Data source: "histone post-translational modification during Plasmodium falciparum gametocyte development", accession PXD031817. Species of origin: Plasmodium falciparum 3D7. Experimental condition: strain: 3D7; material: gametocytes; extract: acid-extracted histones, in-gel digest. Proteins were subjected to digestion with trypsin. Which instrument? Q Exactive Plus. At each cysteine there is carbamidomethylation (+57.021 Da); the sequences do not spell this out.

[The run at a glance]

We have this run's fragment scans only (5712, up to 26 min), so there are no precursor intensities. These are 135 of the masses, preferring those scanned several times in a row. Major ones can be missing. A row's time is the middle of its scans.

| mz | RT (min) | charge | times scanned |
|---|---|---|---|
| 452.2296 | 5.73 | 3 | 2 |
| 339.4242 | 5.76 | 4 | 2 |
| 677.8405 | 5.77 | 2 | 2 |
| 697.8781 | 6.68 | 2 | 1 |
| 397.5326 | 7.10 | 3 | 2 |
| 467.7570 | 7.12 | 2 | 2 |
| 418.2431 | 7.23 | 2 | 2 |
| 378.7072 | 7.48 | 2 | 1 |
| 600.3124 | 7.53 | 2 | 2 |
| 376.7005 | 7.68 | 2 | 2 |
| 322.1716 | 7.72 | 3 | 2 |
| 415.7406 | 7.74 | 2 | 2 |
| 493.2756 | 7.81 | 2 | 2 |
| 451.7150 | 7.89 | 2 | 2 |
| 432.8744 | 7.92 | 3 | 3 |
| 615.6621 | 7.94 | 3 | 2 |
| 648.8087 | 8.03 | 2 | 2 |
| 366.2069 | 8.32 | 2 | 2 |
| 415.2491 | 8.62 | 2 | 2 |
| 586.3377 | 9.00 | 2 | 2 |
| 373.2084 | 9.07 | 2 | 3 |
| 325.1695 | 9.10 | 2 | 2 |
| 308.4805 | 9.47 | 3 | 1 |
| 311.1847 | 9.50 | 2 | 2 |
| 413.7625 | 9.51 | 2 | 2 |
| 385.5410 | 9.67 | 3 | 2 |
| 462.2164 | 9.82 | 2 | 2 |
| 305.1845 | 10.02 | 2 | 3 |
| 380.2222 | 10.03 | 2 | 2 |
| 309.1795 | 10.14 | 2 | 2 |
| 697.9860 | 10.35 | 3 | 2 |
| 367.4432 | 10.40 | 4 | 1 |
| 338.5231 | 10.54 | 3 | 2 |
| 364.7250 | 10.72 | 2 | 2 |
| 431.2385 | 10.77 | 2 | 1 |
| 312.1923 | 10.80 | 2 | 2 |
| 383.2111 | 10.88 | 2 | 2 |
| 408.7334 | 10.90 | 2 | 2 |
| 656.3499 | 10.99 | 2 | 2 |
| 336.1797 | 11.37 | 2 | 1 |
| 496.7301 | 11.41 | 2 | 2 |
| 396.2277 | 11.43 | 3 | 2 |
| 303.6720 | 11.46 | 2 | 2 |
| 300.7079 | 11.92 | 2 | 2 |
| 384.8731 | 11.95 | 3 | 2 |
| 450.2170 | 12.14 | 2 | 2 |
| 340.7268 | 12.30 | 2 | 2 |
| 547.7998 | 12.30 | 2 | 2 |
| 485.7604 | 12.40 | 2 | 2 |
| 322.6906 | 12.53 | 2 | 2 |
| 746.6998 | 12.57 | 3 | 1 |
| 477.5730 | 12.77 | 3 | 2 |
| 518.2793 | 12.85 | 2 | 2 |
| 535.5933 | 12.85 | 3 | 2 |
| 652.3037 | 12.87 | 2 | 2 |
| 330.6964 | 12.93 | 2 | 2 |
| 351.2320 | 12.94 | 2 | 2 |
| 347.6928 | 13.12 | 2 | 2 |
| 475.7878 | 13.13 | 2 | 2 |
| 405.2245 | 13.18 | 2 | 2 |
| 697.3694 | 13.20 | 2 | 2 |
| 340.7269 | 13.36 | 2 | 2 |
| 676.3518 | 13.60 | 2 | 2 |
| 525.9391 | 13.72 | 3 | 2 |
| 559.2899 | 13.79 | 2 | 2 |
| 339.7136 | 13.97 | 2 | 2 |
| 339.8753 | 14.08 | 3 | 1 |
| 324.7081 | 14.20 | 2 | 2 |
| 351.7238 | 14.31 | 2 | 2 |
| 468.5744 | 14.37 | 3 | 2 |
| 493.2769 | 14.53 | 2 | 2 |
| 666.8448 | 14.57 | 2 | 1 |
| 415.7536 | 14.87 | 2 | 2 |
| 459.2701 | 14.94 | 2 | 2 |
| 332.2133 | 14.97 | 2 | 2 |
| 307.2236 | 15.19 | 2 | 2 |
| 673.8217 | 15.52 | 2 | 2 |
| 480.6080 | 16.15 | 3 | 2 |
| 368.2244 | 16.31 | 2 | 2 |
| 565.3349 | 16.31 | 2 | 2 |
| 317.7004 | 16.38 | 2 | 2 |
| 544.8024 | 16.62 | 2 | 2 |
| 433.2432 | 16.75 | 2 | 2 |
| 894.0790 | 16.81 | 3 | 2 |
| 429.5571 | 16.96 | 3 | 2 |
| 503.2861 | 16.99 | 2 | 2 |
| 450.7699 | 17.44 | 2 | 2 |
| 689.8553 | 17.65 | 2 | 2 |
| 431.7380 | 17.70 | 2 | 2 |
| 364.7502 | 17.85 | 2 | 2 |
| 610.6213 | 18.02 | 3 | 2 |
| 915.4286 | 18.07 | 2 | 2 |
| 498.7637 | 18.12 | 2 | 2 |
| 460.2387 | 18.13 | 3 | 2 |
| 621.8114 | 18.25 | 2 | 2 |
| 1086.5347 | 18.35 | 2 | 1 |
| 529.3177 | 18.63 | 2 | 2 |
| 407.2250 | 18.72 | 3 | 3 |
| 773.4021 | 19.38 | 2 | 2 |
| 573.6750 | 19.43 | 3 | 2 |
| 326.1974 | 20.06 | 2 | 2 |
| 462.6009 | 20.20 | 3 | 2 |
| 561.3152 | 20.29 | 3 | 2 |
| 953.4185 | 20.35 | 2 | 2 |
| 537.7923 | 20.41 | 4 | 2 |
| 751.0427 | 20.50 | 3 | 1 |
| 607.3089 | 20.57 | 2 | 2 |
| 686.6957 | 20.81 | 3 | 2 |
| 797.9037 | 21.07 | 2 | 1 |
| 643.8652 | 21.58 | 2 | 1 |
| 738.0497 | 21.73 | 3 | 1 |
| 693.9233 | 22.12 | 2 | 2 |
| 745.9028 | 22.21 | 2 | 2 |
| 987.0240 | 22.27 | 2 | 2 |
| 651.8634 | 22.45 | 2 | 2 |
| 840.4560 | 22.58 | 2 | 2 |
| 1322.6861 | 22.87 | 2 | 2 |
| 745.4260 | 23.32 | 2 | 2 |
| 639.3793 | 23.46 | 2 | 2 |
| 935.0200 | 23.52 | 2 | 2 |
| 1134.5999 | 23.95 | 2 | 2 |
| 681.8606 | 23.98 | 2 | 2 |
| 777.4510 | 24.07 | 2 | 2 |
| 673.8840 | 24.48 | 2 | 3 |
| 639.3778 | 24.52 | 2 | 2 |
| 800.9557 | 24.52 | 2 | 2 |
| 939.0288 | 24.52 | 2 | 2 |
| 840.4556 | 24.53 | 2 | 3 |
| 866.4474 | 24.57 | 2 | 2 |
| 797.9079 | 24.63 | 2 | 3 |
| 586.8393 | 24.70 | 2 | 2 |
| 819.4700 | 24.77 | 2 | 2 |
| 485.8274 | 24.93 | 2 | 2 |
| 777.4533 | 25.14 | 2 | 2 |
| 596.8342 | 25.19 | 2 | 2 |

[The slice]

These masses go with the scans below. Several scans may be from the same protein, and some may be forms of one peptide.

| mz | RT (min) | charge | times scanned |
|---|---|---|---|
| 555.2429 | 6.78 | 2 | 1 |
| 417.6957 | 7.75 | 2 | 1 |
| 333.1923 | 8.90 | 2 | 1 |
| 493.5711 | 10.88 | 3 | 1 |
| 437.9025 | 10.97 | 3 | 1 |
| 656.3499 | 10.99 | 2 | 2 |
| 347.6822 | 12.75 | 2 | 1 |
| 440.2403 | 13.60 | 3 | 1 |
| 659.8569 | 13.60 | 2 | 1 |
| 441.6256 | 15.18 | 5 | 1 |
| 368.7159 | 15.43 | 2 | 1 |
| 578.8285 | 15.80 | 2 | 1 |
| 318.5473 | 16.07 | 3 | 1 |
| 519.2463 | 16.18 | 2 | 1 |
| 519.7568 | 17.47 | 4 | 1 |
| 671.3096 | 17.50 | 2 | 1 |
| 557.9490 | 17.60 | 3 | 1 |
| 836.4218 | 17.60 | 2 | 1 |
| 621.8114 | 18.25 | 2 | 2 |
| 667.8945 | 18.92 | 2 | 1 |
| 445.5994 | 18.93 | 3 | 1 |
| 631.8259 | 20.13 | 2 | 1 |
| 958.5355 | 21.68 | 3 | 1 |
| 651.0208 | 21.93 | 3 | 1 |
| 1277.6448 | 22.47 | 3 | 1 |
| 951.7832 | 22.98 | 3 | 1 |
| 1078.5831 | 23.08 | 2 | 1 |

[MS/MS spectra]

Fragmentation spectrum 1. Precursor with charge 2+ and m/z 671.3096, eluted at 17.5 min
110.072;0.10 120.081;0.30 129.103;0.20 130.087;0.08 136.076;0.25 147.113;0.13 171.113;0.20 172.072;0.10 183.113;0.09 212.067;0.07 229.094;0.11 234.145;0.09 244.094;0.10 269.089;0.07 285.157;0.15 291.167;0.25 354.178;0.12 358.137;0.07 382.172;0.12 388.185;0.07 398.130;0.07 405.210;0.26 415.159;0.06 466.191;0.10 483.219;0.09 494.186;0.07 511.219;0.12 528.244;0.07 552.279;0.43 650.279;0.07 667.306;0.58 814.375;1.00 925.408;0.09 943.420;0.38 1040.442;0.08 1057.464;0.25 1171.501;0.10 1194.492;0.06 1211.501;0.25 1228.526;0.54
Ions assigned:
814.375	y7
667.306	y6
1228.526	y11
552.279	y5
943.420	y8
120.081	immonium F
405.210	y4
291.167	y3
1057.464	y9
1211.501	y11-NH3
129.103	y1-H2O
171.113	b2
285.157	b3
147.113	y1
382.172	b4-NH3
511.219	b5-NH3
229.094	NN internal
1171.501	y10
244.094	NE internal
172.072	GN internal
234.145	y2
925.408	y8-H2O
1040.442	y9-NH3
130.087	y1-NH3
528.244	b5
388.185	y4-NH3
358.137	NNE internal
650.279	y6-NH3
415.159	GNNE internal
Peptide candidates:
  IGNNEFDFNGSK (99%)
From: ATP synthase subunit beta (PF3D7_1235700, Q8I0V2)

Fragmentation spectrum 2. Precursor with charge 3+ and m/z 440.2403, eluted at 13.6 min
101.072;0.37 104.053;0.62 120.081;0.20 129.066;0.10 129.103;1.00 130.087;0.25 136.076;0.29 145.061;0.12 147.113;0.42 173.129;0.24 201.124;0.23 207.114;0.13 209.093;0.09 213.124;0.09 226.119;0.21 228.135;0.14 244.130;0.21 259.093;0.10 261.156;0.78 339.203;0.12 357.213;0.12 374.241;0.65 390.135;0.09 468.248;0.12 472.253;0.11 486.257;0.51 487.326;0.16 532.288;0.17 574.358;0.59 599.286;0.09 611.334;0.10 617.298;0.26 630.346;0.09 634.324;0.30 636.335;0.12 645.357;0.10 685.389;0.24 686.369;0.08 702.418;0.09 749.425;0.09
Ions assigned:
129.103	y1-H2O
261.156	y2
374.241	y3
104.053	immonium M
574.358	y5
486.257	b4
147.113	y1
101.072	immonium Q
617.298	b5
130.087	y1-NH3
685.389	y6-NH3
173.129	SI-CO internal
201.124	SI internal
244.130	y2-NH3
487.326	y4
228.135	IN internal
339.203	b3-H2O
357.213	b3
468.248	b4-H2O
259.093	EE internal
599.286	b5-H2O
702.418	y6
390.135	EEM internal
Peptide candidates:
  KVEEMQSIINK (99%)
From: Uncharacterized protein (PF3D7_1319800, Q8IEB8)

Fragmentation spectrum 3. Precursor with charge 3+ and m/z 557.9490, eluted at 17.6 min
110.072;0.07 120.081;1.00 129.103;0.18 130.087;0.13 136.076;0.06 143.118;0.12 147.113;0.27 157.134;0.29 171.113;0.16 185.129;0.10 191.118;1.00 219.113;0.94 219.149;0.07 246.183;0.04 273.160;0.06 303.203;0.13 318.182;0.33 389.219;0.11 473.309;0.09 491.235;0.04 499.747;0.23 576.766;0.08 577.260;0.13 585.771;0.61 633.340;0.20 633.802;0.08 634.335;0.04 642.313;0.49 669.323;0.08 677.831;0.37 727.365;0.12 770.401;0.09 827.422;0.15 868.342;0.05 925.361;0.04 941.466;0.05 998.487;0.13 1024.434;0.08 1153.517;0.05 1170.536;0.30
Ions assigned:
191.118	a2
120.081	immonium F
219.113	b2
585.771	y12++
642.313	y13++
677.831	y14++
318.182	b3
1170.536	y12
157.134	AI-CO internal
147.113	y1
499.747	y10++
633.340	y6
129.103	y1-H2O
171.113	VA internal
827.422	y8
130.087	y1-NH3
998.487	y10
303.203	y3
577.260	y12-NH3++
143.118	VA-CO internal
727.365	y15++
389.219	b4
185.129	AI internal
473.309	y5
770.401	y7
633.802	y13-NH3++
669.323	y14-NH3++
576.766	y12-H2O++
110.072	immonium H
1153.517	y12-NH3
941.466	y9
491.235	y10-NH3++
246.183	y2
Peptide candidates:
  AFVAIGDGNGHCGLGVK (99%)
From: Small ribosomal subunit protein uS5 (PF3D7_1447000, Q8IL02)

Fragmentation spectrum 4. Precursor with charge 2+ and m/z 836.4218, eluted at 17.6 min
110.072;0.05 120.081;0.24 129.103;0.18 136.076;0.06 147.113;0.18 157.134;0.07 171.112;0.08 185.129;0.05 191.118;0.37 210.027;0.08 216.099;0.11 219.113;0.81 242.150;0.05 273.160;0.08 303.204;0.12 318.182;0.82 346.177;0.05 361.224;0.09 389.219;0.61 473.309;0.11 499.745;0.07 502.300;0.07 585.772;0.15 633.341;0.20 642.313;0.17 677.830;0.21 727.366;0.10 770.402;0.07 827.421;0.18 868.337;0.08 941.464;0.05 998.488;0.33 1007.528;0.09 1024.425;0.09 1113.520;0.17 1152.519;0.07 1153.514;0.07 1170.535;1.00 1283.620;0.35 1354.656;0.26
Same neutral mass as scan 3, at another charge and at about the same time. Shared peaks include that scan's y9, y10, y10++, y12, y12++, y13++, y14++ and y15++.
Ions assigned:
1170.535	y12
318.182	b3
219.113	b2
389.219	b4
191.118	a2
1283.620	y13
998.488	y10
1354.656	y14
120.081	immonium F
677.830	y14++
633.341	y6
129.103	y1-H2O
827.421	y8
147.113	y1
642.313	y13++
1113.520	y11
585.772	y12++
303.204	y3
473.309	y5
727.366	y15++
361.224	a4
171.112	VA internal
770.402	y7
502.300	b5
1153.514	y12-NH3
1152.519	y12-H2O
157.134	AI-CO internal
499.745	y10++
110.072	immonium H
185.129	AI internal
242.150	AIG internal
941.464	y9
Peptide candidates:
  AFVAIGDGNGHCGLGVK (99%)
From: Small ribosomal subunit protein uS5 (PF3D7_1447000, Q8IL02)

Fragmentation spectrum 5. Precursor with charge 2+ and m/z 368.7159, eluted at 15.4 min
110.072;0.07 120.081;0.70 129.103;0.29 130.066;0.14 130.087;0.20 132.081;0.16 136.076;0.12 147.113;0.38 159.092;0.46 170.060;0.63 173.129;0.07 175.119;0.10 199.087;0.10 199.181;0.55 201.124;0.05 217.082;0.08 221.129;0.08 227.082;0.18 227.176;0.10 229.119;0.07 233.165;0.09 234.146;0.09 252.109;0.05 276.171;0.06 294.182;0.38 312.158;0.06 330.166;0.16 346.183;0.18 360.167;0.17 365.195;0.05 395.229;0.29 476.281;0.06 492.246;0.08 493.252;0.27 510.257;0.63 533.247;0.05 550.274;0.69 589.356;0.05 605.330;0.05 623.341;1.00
Ions assigned: none
Peptide candidates: unknown

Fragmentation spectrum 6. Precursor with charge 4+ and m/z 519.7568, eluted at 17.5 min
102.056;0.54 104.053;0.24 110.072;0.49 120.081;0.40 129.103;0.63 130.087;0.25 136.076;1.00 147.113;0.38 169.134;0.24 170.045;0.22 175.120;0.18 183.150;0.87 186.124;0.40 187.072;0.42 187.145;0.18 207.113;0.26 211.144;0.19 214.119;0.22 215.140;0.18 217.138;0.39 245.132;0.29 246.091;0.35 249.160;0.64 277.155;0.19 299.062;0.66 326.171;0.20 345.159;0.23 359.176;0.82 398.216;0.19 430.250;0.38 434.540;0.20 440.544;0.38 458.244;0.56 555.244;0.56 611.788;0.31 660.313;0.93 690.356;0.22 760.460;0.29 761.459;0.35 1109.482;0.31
Ions assigned:
660.313	y11++
359.176	b3
129.103	y1-H2O
458.244	b4
555.244	y9++
102.056	immonium E
110.072	immonium H
217.138	a2
147.113	y1
440.544	y11+++
430.250	a4
1109.482	y9
611.788	y10++
245.132	b2
130.087	y1-NH3
104.053	immonium M
345.159	MNV internal
326.171	PID internal
398.216	y3
Peptide candidates:
  IMNVIGEPIDECGHINHK (90%)
From: ATP synthase subunit beta (PF3D7_1235700, Q8I0V2)

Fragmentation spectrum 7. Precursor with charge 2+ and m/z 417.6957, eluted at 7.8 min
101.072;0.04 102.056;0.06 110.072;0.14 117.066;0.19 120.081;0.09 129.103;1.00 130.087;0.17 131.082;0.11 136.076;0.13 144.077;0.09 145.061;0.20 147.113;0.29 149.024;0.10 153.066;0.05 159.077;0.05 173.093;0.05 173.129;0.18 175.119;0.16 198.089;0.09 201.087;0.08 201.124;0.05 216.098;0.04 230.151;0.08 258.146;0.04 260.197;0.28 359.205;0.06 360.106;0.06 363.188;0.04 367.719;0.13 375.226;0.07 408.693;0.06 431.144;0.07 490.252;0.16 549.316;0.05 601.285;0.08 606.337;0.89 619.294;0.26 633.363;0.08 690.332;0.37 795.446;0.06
Ions assigned:
129.103	y1-H2O
690.332	y6
147.113	y1
260.197	y2
619.294	y5
145.061	b2
117.066	a2
130.087	y1-NH3
490.252	y4
198.089	b3-H2O
601.285	y5-H2O
375.226	y3
431.144	AEDD internal
360.106	EDD internal
102.056	immonium E
408.693	precursor-H2O++
216.098	b3
Peptide candidates:
  GSAEDDLK (99%)
From: Small ribosomal subunit protein uS5 (PF3D7_1447000, Q8IL02)

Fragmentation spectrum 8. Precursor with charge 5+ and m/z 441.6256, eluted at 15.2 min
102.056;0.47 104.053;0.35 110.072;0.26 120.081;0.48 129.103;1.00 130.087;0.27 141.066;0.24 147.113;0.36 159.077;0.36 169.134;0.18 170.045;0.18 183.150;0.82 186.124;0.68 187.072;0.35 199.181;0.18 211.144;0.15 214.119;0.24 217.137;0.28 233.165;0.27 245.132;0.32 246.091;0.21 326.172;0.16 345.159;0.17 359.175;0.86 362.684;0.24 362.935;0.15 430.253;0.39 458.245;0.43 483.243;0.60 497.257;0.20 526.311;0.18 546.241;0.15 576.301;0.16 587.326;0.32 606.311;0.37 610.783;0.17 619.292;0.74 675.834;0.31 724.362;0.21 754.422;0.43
Relative to scan 6, the neutral mass is about 128.09 Da heavier. Recurring here: that scan's b2, b3, b4 and y1. Shifted by that mass, divided by the ion's charge: that scan's y3 to 526.311 (y4 here), y9++ to 619.292 (y10++ here), y10++ to 675.834 (y11++ here), y11++ to 724.362 (y12++ here), y11+++ to 483.243 (y12+++ here).
Ions assigned:
129.103	y1-H2O
359.175	b3
619.292	y10++
483.243	y12+++
102.056	immonium E
458.245	b4
430.253	a4
147.113	y1
104.053	immonium M
245.132	b2
675.834	y11++
217.137	a2
130.087	y1-NH3
110.072	immonium H
724.362	y12++
497.257	y8++
526.311	y4
345.159	MNV internal
610.783	y10-NH3++
326.172	PID internal
Peptide candidates:
  IMNVIGEPIDECGHINHKK (99%)
From: ATP synthase subunit beta (PF3D7_1235700, Q8I0V2)

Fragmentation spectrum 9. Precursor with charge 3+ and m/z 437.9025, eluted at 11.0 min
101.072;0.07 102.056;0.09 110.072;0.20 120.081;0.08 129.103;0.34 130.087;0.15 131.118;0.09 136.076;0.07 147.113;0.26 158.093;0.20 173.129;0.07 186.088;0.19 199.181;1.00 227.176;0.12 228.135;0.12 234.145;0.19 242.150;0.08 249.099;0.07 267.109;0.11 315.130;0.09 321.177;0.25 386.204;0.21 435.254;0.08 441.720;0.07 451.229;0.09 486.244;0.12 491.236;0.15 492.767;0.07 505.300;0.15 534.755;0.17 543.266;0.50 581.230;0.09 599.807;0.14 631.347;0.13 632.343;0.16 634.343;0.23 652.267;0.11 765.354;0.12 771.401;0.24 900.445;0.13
Ions assigned:
199.181	a2
543.266	y10++
129.103	y1-H2O
147.113	y1
321.177	y3
771.401	y7
634.343	y6
386.204	y7++
158.093	NA-CO internal
110.072	immonium H
234.145	y2
186.088	NA internal
534.755	y10-NH3++
505.300	y5
130.087	y1-NH3
599.807	y11++
900.445	y8
227.176	b2
486.244	y9++
228.135	IN internal
267.109	EH internal
102.056	immonium E
315.130	NAE internal
451.229	HEAI internal
249.099	EH-H2O internal
441.720	y8-H2O++
Peptide candidates:
  LINAEHEAISSK (99%)
From: Uncharacterized protein (PF3D7_1319800, Q8IEB8)

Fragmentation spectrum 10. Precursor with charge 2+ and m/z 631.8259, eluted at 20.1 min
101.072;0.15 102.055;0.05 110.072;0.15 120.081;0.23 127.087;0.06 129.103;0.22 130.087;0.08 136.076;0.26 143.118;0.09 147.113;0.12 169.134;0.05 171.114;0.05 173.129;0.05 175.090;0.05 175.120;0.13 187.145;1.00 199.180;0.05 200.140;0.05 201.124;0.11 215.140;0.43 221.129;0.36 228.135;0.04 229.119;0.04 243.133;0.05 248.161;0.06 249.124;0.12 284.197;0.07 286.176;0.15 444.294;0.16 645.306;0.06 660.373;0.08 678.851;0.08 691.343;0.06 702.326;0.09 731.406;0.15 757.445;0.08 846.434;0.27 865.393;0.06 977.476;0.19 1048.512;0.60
Ions assigned:
187.145	a2
1048.512	y10
215.140	b2
846.434	y8
977.476	y9
444.294	y4
731.406	y7
286.176	b3
175.120	y1
143.118	GL-CO internal
660.373	y6
171.114	GL internal
Peptide candidates:
  TIAMDATDGLVR (98%)
From: ATP synthase subunit beta (PF3D7_1235700, Q8I0V2)

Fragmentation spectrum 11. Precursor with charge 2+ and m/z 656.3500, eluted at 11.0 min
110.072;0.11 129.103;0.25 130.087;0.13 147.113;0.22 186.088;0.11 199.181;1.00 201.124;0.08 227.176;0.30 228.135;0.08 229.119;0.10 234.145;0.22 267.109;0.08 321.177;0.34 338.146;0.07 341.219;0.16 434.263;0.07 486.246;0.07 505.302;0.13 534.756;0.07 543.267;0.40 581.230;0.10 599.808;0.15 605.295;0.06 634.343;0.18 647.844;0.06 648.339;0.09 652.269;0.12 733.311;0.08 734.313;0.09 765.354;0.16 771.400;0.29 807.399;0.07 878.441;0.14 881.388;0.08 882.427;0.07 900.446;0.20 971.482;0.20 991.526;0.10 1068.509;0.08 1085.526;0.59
Same neutral mass as scan 9, at another charge and at about the same time. The peaks in common include that scan's y3, y5, y6, y7, y8, y9++, y10++ and y11++.
Ions assigned:
199.181	a2
1085.526	y10
543.267	y10++
321.177	y3
227.176	b2
771.400	y7
129.103	y1-H2O
234.145	y2
147.113	y1
900.446	y8
971.482	y9
634.343	y6
341.219	b3
599.808	y11++
878.441	b8
130.087	y1-NH3
505.302	y5
110.072	immonium H
186.088	NA internal
991.526	b9
267.109	EH internal
1068.509	y10-NH3
228.135	IN internal
201.124	IS internal
534.756	y10-NH3++
807.399	b7
486.246	y9++
338.146	AEH internal
882.427	y8-H2O
434.263	y4
647.844	precursor-NH3++
Peptide candidates:
  LINAEHEAISSK (99%)
From: Uncharacterized protein (PF3D7_1319800, Q8IEB8)

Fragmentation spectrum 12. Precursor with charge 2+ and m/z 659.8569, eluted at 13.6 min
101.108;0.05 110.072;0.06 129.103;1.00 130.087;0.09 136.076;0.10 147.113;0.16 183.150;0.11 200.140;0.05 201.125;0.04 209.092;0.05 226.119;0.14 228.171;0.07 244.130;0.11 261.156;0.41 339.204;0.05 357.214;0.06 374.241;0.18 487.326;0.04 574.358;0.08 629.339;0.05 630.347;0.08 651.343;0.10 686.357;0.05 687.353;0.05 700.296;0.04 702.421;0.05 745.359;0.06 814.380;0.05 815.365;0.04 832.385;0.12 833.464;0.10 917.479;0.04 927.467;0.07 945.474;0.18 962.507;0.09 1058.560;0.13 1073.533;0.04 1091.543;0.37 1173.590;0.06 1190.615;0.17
Same neutral mass as scan 2, in a different charge state and at about the same time. Shared peaks include that scan's b3, y1, y2, y3, y4, y5 and y6.
Ions assigned:
129.103	y1-H2O
261.156	y2
1091.543	y9
945.474	b8
374.241	y3
1190.615	y10
147.113	y1
1058.560	b9
832.385	b7
244.130	y2-NH3
651.343	precursor-NH3++
833.464	y7
962.507	y8
130.087	y1-NH3
574.358	y5
228.171	b2
927.467	b8-H2O
357.214	b3
1173.590	y10-NH3
745.359	b6
702.421	y6
339.204	b3-H2O
814.380	b7-H2O
101.108	a1
917.479	a8
815.365	b7-NH3
487.326	y4
1073.533	y9-H2O
201.125	SI internal
Peptide candidates:
  KVEEMQSIINK (99%)
From: Uncharacterized protein (PF3D7_1319800, Q8IEB8)

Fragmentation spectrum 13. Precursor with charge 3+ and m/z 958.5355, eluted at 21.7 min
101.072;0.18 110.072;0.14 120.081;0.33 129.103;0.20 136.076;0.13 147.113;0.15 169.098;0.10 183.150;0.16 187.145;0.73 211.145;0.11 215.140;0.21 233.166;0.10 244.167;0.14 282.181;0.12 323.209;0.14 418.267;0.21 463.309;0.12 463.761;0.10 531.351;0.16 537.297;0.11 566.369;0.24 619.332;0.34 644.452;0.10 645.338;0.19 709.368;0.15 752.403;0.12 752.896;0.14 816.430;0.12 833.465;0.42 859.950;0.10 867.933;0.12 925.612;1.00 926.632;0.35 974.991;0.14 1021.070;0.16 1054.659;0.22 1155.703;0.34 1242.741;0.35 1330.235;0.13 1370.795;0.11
Ions assigned:
925.612	y9
187.145	a2
833.465	b7
1242.741	y12
1155.703	y11
619.332	PIHRD internal
120.081	immonium F
1054.659	y10
215.140	b2
418.267	y4
129.103	y1-H2O
101.072	immonium Q
183.150	LP-CO internal
531.351	y5
1021.070	y19++
147.113	y1
110.072	immonium H
974.991	b17++
1330.235	y24++
816.430	b14++
752.403	b13++
282.181	PAL internal
463.309	y9++
1370.795	y13
211.145	LP internal
859.950	b15++
169.098	PA internal
Peptide candidates:
  TLPIHRDPPLFTDQSTEPALLITGIK (90%)
From: ATP synthase subunit beta (PF3D7_1235700, Q8I0V2)

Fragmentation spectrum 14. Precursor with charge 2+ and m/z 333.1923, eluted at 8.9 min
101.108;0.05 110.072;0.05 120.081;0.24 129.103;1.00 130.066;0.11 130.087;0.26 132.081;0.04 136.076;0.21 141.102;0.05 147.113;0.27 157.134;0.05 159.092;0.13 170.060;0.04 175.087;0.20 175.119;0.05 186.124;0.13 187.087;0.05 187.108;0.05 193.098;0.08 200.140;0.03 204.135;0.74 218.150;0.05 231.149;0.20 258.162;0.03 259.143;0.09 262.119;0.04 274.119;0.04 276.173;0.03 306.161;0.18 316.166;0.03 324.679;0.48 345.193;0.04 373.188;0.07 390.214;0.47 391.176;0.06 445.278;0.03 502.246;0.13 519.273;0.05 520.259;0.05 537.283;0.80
Ions assigned: none
Peptide candidates: unassigned

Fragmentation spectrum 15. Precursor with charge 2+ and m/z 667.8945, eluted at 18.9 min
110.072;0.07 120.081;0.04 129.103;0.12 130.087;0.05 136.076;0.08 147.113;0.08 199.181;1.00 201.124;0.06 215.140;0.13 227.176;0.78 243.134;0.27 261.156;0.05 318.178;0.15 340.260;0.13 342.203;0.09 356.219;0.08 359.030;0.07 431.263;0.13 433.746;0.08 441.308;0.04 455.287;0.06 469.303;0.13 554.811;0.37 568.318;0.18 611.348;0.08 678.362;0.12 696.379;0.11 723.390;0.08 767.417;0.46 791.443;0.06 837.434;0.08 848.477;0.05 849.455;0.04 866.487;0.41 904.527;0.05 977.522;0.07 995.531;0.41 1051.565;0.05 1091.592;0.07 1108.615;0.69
Ions assigned:
199.181	a2
227.176	b2
1108.615	y10
767.417	y7
866.487	y8
995.531	y9
554.811	y10++
243.134	LE internal
568.318	y5
318.178	y3
215.140	LE-CO internal
431.263	y4
340.260	b3
469.303	b4
129.103	y1-H2O
696.379	y6
342.203	LEV internal
611.348	y11++
356.219	ILE internal
147.113	y1
433.746	y8++
110.072	immonium H
977.522	y9-H2O
1091.592	y10-NH3
455.287	ILEV internal
261.156	y2
130.087	y1-NH3
904.527	b8
441.308	a4
849.455	y8-NH3
Peptide candidates:
  LILEVAQHLGNK (99%)
From: ATP synthase subunit beta (PF3D7_1235700, Q8I0V2)

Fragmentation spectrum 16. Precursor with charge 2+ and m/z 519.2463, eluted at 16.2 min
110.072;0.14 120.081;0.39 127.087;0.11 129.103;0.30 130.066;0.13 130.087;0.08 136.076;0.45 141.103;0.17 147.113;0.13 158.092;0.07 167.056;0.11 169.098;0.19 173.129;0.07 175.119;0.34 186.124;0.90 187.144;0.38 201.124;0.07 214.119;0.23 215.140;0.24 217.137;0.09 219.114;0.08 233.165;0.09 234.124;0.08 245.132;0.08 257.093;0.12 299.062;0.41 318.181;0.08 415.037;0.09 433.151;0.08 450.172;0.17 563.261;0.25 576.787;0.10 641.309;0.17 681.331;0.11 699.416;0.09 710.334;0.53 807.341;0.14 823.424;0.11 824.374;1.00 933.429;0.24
Ions assigned:
824.374	y6
186.124	a2
710.334	y5
120.081	immonium F
175.119	y1
563.261	y4
214.119	b2
450.172	y3
807.341	y6-NH3
433.151	y3-NH3
158.092	y1-NH3
Peptide candidates:
  NVNFICDR (99%)
From: Uncharacterized protein (PF3D7_1002900, Q8IK07)

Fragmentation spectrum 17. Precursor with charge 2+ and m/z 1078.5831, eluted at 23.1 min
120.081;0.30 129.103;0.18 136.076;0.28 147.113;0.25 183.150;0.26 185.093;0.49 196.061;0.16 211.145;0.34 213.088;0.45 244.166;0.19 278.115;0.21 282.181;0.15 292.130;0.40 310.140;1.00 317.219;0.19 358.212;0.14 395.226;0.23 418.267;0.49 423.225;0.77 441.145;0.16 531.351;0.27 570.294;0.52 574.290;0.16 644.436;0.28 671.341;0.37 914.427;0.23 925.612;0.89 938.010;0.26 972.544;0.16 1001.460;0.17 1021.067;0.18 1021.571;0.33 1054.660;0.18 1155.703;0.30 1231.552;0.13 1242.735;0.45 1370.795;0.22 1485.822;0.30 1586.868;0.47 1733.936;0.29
Relative to scan 13, this peptide measures about 717.43 Da lighter. Recurring here: that scan's y4, y5, y9, y10, y11, y12, y13 and y19++.
Ions assigned:
310.140	b3
925.612	y9
423.225	b4
570.294	b5
185.093	a2
418.267	y4
1586.868	y15
1242.735	y12
213.088	b2
292.130	b3-H2O
671.341	b6
211.145	PL internal
1021.571	y19++ isotope
1155.703	y11
1485.822	y14
120.081	immonium F
1733.936	y16
644.436	y6
531.351	y5
183.150	PL-CO internal
147.113	y1
914.427	b8
1370.795	y13
317.219	y3
1021.067	y19++
1054.660	y10
129.103	y1-H2O
1001.460	b9
972.544	y18++
574.290	PLFTD internal
282.181	PAL internal
358.212	PLF internal
1231.552	b11
Peptide candidates:
  DPPLFTDQSTEPALLITGIK (99%)
From: ATP synthase subunit beta (PF3D7_1235700, Q8I0V2)

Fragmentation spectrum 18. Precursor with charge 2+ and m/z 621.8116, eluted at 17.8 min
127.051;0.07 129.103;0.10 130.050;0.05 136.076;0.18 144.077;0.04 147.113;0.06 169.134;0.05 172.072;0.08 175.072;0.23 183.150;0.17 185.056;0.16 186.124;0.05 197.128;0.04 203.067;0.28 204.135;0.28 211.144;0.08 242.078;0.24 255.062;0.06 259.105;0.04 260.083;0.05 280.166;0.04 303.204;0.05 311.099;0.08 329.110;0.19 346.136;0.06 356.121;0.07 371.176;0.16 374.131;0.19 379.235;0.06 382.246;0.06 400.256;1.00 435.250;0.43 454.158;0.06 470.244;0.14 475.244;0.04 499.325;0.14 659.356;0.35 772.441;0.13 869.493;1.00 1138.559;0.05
Ions assigned:
400.256	y4
869.493	y8
435.250	y8++
659.356	y6
204.135	y2
203.067	b2
242.078	b3-H2O
175.072	a2
374.131	b4
183.150	PI-CO internal
371.176	PIC internal
185.056	b2-H2O
499.325	y5
470.244	PICV internal
772.441	y7
129.103	y1-H2O
211.144	PI internal
172.072	GN internal
356.121	b4-H2O
346.136	a4
454.158	b5-NH3
382.246	y4-H2O
147.113	y1
303.204	y3
186.124	y2-H2O
169.134	VP-CO internal
259.105	SGN internal
197.128	VP internal
144.077	GN-CO internal
Peptide candidates:
  DSGNPICVPVGK (99%)
From: ATP synthase subunit beta (PF3D7_1235700, Q8I0V2)

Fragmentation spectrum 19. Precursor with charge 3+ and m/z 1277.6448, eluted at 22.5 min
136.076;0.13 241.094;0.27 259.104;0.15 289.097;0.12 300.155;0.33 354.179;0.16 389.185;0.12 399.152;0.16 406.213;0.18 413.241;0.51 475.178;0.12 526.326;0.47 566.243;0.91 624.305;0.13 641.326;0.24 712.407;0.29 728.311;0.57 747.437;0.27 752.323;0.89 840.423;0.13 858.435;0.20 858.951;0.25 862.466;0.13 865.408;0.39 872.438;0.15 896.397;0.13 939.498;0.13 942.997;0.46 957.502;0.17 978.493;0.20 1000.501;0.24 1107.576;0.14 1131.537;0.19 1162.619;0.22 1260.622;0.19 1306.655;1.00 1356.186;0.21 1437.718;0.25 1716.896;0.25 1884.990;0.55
Ions assigned:
1306.655	y25++
1884.990	y18
942.997	y18++
300.155	LDA internal
241.094	b3-H2O
747.437	y7
1437.718	y27++
858.951	y16++
1716.896	y16
641.326	b7-H2O
1356.186	y26++
858.435	b9
957.502	b10
399.152	PADD internal
354.179	b4-H2O
259.104	b3
1107.576	y21++
840.423	b9-H2O
939.498	b10-H2O
136.076	immonium Y
862.466	y8
Peptide candidates:
  NGSITSVQAVYVPADDLTDPAPATTFSHLDATTVLSR (90%)
From: ATP synthase subunit beta (PF3D7_1235700, Q8I0V2)

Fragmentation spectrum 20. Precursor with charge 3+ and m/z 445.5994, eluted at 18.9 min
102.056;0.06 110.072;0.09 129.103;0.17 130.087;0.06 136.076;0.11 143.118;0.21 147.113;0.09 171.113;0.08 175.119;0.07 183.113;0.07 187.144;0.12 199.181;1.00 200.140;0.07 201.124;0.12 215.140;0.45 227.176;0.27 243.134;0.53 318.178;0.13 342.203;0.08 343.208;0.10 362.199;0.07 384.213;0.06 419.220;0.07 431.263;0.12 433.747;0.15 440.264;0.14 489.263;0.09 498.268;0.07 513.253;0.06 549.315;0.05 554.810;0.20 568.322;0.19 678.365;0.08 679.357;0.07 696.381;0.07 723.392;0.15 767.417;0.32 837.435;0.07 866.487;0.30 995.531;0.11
The same neutral mass as scan 15, in a different charge state and at about the same time. Recurring here: scan 15's y4, y5, y6, y7, y8, y8++, y9 and y10++.
Ions assigned:
199.181	a2
243.134	LE internal
215.140	LE-CO internal
767.417	y7
866.487	y8
227.176	b2
143.118	VA-CO internal
554.810	y10++
568.322	y5
129.103	y1-H2O
433.747	y8++
318.178	y3
431.263	y4
995.531	y9
110.072	immonium H
147.113	y1
489.263	y9-H2O++
171.113	VA internal
342.203	LEV internal
498.268	y9++
696.381	y6
679.357	y6-NH3
384.213	y7++
102.056	immonium E
130.087	y1-NH3
Peptide candidates:
  LILEVAQHLGNK (99%)
From: ATP synthase subunit beta (PF3D7_1235700, Q8I0V2)

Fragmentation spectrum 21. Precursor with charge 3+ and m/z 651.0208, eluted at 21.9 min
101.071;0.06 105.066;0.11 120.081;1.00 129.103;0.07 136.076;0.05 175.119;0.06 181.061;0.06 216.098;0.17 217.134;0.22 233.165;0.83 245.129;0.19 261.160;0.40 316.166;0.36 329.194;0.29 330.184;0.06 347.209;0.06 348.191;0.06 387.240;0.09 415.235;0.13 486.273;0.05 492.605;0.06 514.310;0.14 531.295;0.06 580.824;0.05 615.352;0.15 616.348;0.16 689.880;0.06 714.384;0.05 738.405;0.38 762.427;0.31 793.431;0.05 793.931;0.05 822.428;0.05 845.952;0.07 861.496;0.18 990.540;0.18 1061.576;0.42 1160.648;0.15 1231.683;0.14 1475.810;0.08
Ions assigned:
120.081	immonium F
233.165	a2
1061.576	y10
261.160	b2
738.405	y14++
316.166	PFA internal
762.427	y7
329.194	y3
217.134	PF-CO internal
245.129	PF internal
861.496	y8
990.540	y9
216.098	SQ internal
616.348	y12++
1160.648	y11
1231.683	y12
514.310	y5
415.235	PFAV internal
1475.810	y14
845.952	y16++
531.295	y10++
101.071	immonium Q
689.880	y13++
348.191	b3
330.184	b3-H2O
175.119	y1
580.824	y11++
486.273	PFAVA internal
793.931	y15-H2O++ isotope
793.431	y15-H2O++
Peptide candidates:
  FLSQPFAVAEVFTGKPGR (99%)
From: ATP synthase subunit beta (PF3D7_1235700, Q8I0V2)

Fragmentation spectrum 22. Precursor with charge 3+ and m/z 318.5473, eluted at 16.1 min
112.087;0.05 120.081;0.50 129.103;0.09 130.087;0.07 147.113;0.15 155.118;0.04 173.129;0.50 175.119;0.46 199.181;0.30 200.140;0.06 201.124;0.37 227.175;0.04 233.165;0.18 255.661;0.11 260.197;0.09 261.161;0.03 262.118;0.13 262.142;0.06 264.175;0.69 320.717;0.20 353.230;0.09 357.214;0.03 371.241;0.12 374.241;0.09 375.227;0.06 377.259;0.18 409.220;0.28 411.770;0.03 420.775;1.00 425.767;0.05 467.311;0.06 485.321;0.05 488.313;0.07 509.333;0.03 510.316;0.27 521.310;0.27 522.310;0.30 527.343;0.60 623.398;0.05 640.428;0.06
Ions assigned:
420.775	y7++
264.175	y4++
527.343	y4
173.129	a2
175.119	y1
201.124	b2
199.181	LI-CO internal
510.316	y4-NH3
320.717	y5++
377.259	y6++
255.661	y4-NH3++
353.230	PVR internal
640.428	y5
112.087	immonium R-NH3
623.398	y5-NH3
227.175	LI internal
411.770	y7-H2O++
509.333	y4-H2O
Peptide candidates:
  LSLIPVRR (99%)
From: Small ribosomal subunit protein uS5 (PF3D7_1447000, Q8IL02)

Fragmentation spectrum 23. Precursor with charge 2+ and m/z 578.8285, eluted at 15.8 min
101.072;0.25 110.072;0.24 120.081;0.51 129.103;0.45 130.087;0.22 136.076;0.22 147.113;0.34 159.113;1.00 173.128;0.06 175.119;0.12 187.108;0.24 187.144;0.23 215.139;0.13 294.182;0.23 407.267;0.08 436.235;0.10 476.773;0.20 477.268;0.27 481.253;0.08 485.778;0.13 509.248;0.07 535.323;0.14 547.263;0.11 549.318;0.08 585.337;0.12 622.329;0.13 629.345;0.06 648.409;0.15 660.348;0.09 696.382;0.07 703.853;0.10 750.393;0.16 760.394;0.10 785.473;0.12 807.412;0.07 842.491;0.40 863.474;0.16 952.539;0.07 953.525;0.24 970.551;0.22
Ions assigned:
159.113	a2
120.081	immonium F
129.103	y1-H2O
842.491	y7
147.113	y1
477.268	y8-NH3++
101.072	immonium Q
110.072	immonium H
187.108	b2
953.525	y8-NH3
294.182	y2
130.087	y1-NH3
970.551	y8
750.393	b7
863.474	b8
648.409	y5
535.323	y4
485.778	y8++
622.329	b6
785.473	y6
407.267	y3
481.253	a5
509.248	b5
Peptide candidates:
  SVQGHLQLFK (99%)
From: 1-acyl-sn-glycerol-3-phosphate acyltransferase, putative (PF3D7_1444300, Q8IL28)

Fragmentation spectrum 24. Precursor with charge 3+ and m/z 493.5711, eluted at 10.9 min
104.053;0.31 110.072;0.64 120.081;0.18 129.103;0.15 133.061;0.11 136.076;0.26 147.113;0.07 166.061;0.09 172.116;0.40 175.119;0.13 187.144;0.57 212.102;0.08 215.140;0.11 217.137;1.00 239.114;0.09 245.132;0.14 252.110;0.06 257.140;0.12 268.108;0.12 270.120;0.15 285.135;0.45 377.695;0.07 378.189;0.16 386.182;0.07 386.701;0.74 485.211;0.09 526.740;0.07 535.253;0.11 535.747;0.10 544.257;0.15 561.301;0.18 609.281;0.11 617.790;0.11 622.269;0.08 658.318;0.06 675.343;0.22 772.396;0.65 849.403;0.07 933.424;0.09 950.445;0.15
Ions assigned:
217.137	a2
110.072	immonium H
187.144	TL-CO internal
285.135	FH internal
104.053	immonium M
120.081	immonium F
544.257	y9++
950.445	y8
270.120	y2
245.132	b2
257.140	FH-CO internal
133.061	y1
617.790	y10++
535.253	y9-H2O++
609.281	y10-NH3++
215.140	TL internal
535.747	y9-NH3++
239.114	HT internal
933.424	y8-NH3
485.211	y4
622.269	y5
386.182	FHT internal
849.403	y7
252.110	y2-H2O
Peptide candidates:
  MIFHTLNHTNHN (99%)
From: Uncharacterized protein (PF3D7_1319800, Q8IEB8)

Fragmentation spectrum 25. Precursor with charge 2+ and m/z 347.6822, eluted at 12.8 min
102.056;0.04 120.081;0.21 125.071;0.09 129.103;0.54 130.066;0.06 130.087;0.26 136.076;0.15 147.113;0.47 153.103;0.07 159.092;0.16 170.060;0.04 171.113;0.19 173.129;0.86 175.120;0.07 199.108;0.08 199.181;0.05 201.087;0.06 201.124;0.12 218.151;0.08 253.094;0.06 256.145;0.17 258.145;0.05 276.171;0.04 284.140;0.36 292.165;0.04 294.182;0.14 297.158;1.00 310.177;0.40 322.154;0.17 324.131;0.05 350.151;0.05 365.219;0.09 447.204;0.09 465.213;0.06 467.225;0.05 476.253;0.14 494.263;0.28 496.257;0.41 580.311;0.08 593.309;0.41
Ions assigned: none
Peptide candidates: unknown

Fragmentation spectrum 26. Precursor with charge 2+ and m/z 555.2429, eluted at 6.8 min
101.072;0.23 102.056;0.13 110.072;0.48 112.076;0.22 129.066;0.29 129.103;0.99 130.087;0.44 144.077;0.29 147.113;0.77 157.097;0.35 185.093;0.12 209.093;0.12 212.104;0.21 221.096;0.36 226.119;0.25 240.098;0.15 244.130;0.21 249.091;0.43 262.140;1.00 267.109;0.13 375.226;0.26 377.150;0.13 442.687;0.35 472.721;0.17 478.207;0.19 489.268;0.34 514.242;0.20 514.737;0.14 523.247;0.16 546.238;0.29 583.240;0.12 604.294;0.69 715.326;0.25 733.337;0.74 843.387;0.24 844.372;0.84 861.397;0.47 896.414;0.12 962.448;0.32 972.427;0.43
Ions assigned:
129.103	y1-H2O
147.113	y1
733.337	y6
604.294	y5
130.087	y1-NH3
489.268	y4
546.238	precursor-H2O++
375.226	y3
715.326	y6-H2O
102.056	immonium E
377.150	b3
Peptide candidates:
  DNFEDNEVK (99%)
From: Uncharacterized protein (PF3D7_0709900, Q8IBZ1)

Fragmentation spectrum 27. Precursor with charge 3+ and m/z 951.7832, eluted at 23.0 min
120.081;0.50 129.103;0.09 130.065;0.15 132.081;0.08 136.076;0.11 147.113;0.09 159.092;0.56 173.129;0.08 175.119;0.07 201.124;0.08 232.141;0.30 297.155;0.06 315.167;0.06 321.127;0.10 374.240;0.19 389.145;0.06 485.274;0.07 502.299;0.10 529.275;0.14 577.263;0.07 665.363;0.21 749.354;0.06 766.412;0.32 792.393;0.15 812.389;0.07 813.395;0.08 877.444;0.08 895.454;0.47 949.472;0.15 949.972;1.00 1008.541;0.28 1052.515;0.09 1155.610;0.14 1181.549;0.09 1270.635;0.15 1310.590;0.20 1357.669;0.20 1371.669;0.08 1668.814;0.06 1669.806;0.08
Ions assigned:
159.092	immonium W
120.081	immonium F
895.454	y7
766.412	y6
1008.541	y8
665.363	y5
1357.669	y11
1310.590	b11
374.240	y3
1270.635	y10
792.393	b7
1155.610	y9
136.076	immonium Y
502.299	y4
129.103	y1-H2O
1052.515	b9
147.113	y1
1181.549	b10
173.129	a2
877.444	y7-H2O
201.124	b2
485.274	y4-NH3
577.263	b5
297.155	b3-H2O
389.145	WSD internal
315.167	b3
Peptide candidates:
  VTNFDKSPYEEWSDFLETYQNLK (99%)
From: Small ribosomal subunit protein uS5 (PF3D7_1447000, Q8IL02)

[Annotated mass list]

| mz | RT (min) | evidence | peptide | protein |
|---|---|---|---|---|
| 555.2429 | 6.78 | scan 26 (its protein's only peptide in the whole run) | DNFEDNEVK | Uncharacterized protein (Q8IBZ1) (rests on one peptide) |
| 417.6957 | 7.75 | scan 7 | GSAEDDLK | Small ribosomal subunit protein uS5 (Q8IL02) |
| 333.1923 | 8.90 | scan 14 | no label | - |
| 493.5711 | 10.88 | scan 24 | MIFHTLNHTNHN | Uncharacterized protein (Q8IEB8) |
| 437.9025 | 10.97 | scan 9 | LINAEHEAISSK | Uncharacterized protein (Q8IEB8) |
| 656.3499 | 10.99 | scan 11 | LINAEHEAISSK | Uncharacterized protein (Q8IEB8) |
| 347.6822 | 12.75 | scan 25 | no label | - |
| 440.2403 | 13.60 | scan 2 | KVEEMQSIINK | Uncharacterized protein (Q8IEB8) |
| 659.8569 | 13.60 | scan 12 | KVEEMQSIINK | Uncharacterized protein (Q8IEB8) |
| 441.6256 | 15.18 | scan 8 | IMNVIGEPIDECGHINHKK | ATP synthase subunit beta (Q8I0V2) |
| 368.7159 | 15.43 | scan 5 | no label | - |
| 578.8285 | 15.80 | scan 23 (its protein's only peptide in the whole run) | SVQGHLQLFK | 1-acyl-sn-glycerol-3-phosphate acyltransferase, putative (Q8IL28) (rests on one peptide) |
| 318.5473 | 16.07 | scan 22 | LSLIPVRR | Small ribosomal subunit protein uS5 (Q8IL02) |
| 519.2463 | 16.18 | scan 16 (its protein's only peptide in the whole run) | NVNFICDR | Uncharacterized protein (Q8IK07) (rests on one peptide) |
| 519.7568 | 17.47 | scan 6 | IMNVIGEPIDECGHINHK | ATP synthase subunit beta (Q8I0V2) |
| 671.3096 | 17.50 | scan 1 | IGNNEFDFNGSK | ATP synthase subunit beta (Q8I0V2) |
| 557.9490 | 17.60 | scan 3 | AFVAIGDGNGHCGLGVK | Small ribosomal subunit protein uS5 (Q8IL02) |
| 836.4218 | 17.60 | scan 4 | AFVAIGDGNGHCGLGVK | Small ribosomal subunit protein uS5 (Q8IL02) |
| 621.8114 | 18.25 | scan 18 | DSGNPICVPVGK | ATP synthase subunit beta (Q8I0V2) |
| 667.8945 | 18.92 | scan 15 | LILEVAQHLGNK | ATP synthase subunit beta (Q8I0V2) |
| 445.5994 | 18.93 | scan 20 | LILEVAQHLGNK | ATP synthase subunit beta (Q8I0V2) |
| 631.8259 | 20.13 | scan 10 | TIAMDATDGLVR | ATP synthase subunit beta (Q8I0V2) |
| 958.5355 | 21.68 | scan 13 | TLPIHRDPPLFTDQSTEPALLITGIK | ATP synthase subunit beta (Q8I0V2) |
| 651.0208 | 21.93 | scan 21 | FLSQPFAVAEVFTGKPGR | ATP synthase subunit beta (Q8I0V2) |
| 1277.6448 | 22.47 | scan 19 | NGSITSVQAVYVPADDLTDPAPATTFSHLDATTVLSR | ATP synthase subunit beta (Q8I0V2) |
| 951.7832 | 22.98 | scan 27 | VTNFDKSPYEEWSDFLETYQNLK | Small ribosomal subunit protein uS5 (Q8IL02) |
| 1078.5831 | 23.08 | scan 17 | DPPLFTDQSTEPALLITGIK | ATP synthase subunit beta (Q8I0V2) |

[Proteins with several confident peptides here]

- Scans 1, 6, 8, 10, 13, 15, 17, 18, 19, 20 and 21: 10 peptides of ATP synthase subunit beta (PF3D7_1235700, Q8I0V2). These scans cover residues 94-105, 109-120, 126-137, 143-187, 260-271, 358-394 and 470-487 of its 535 residues.
- Scans 2, 9, 11, 12 and 24: 3 peptides of Uncharacterized protein (PF3D7_1319800, Q8IEB8). These scans cover residues 106-117 and 123-145 of its 145 residues.
- Scans 3, 4, 7, 22 and 27: 4 peptides of Small ribosomal subunit protein uS5 (PF3D7_1447000, Q8IL02). These scans cover residues 32-39, 112-128, 146-153 and 244-266 of its 272 residues.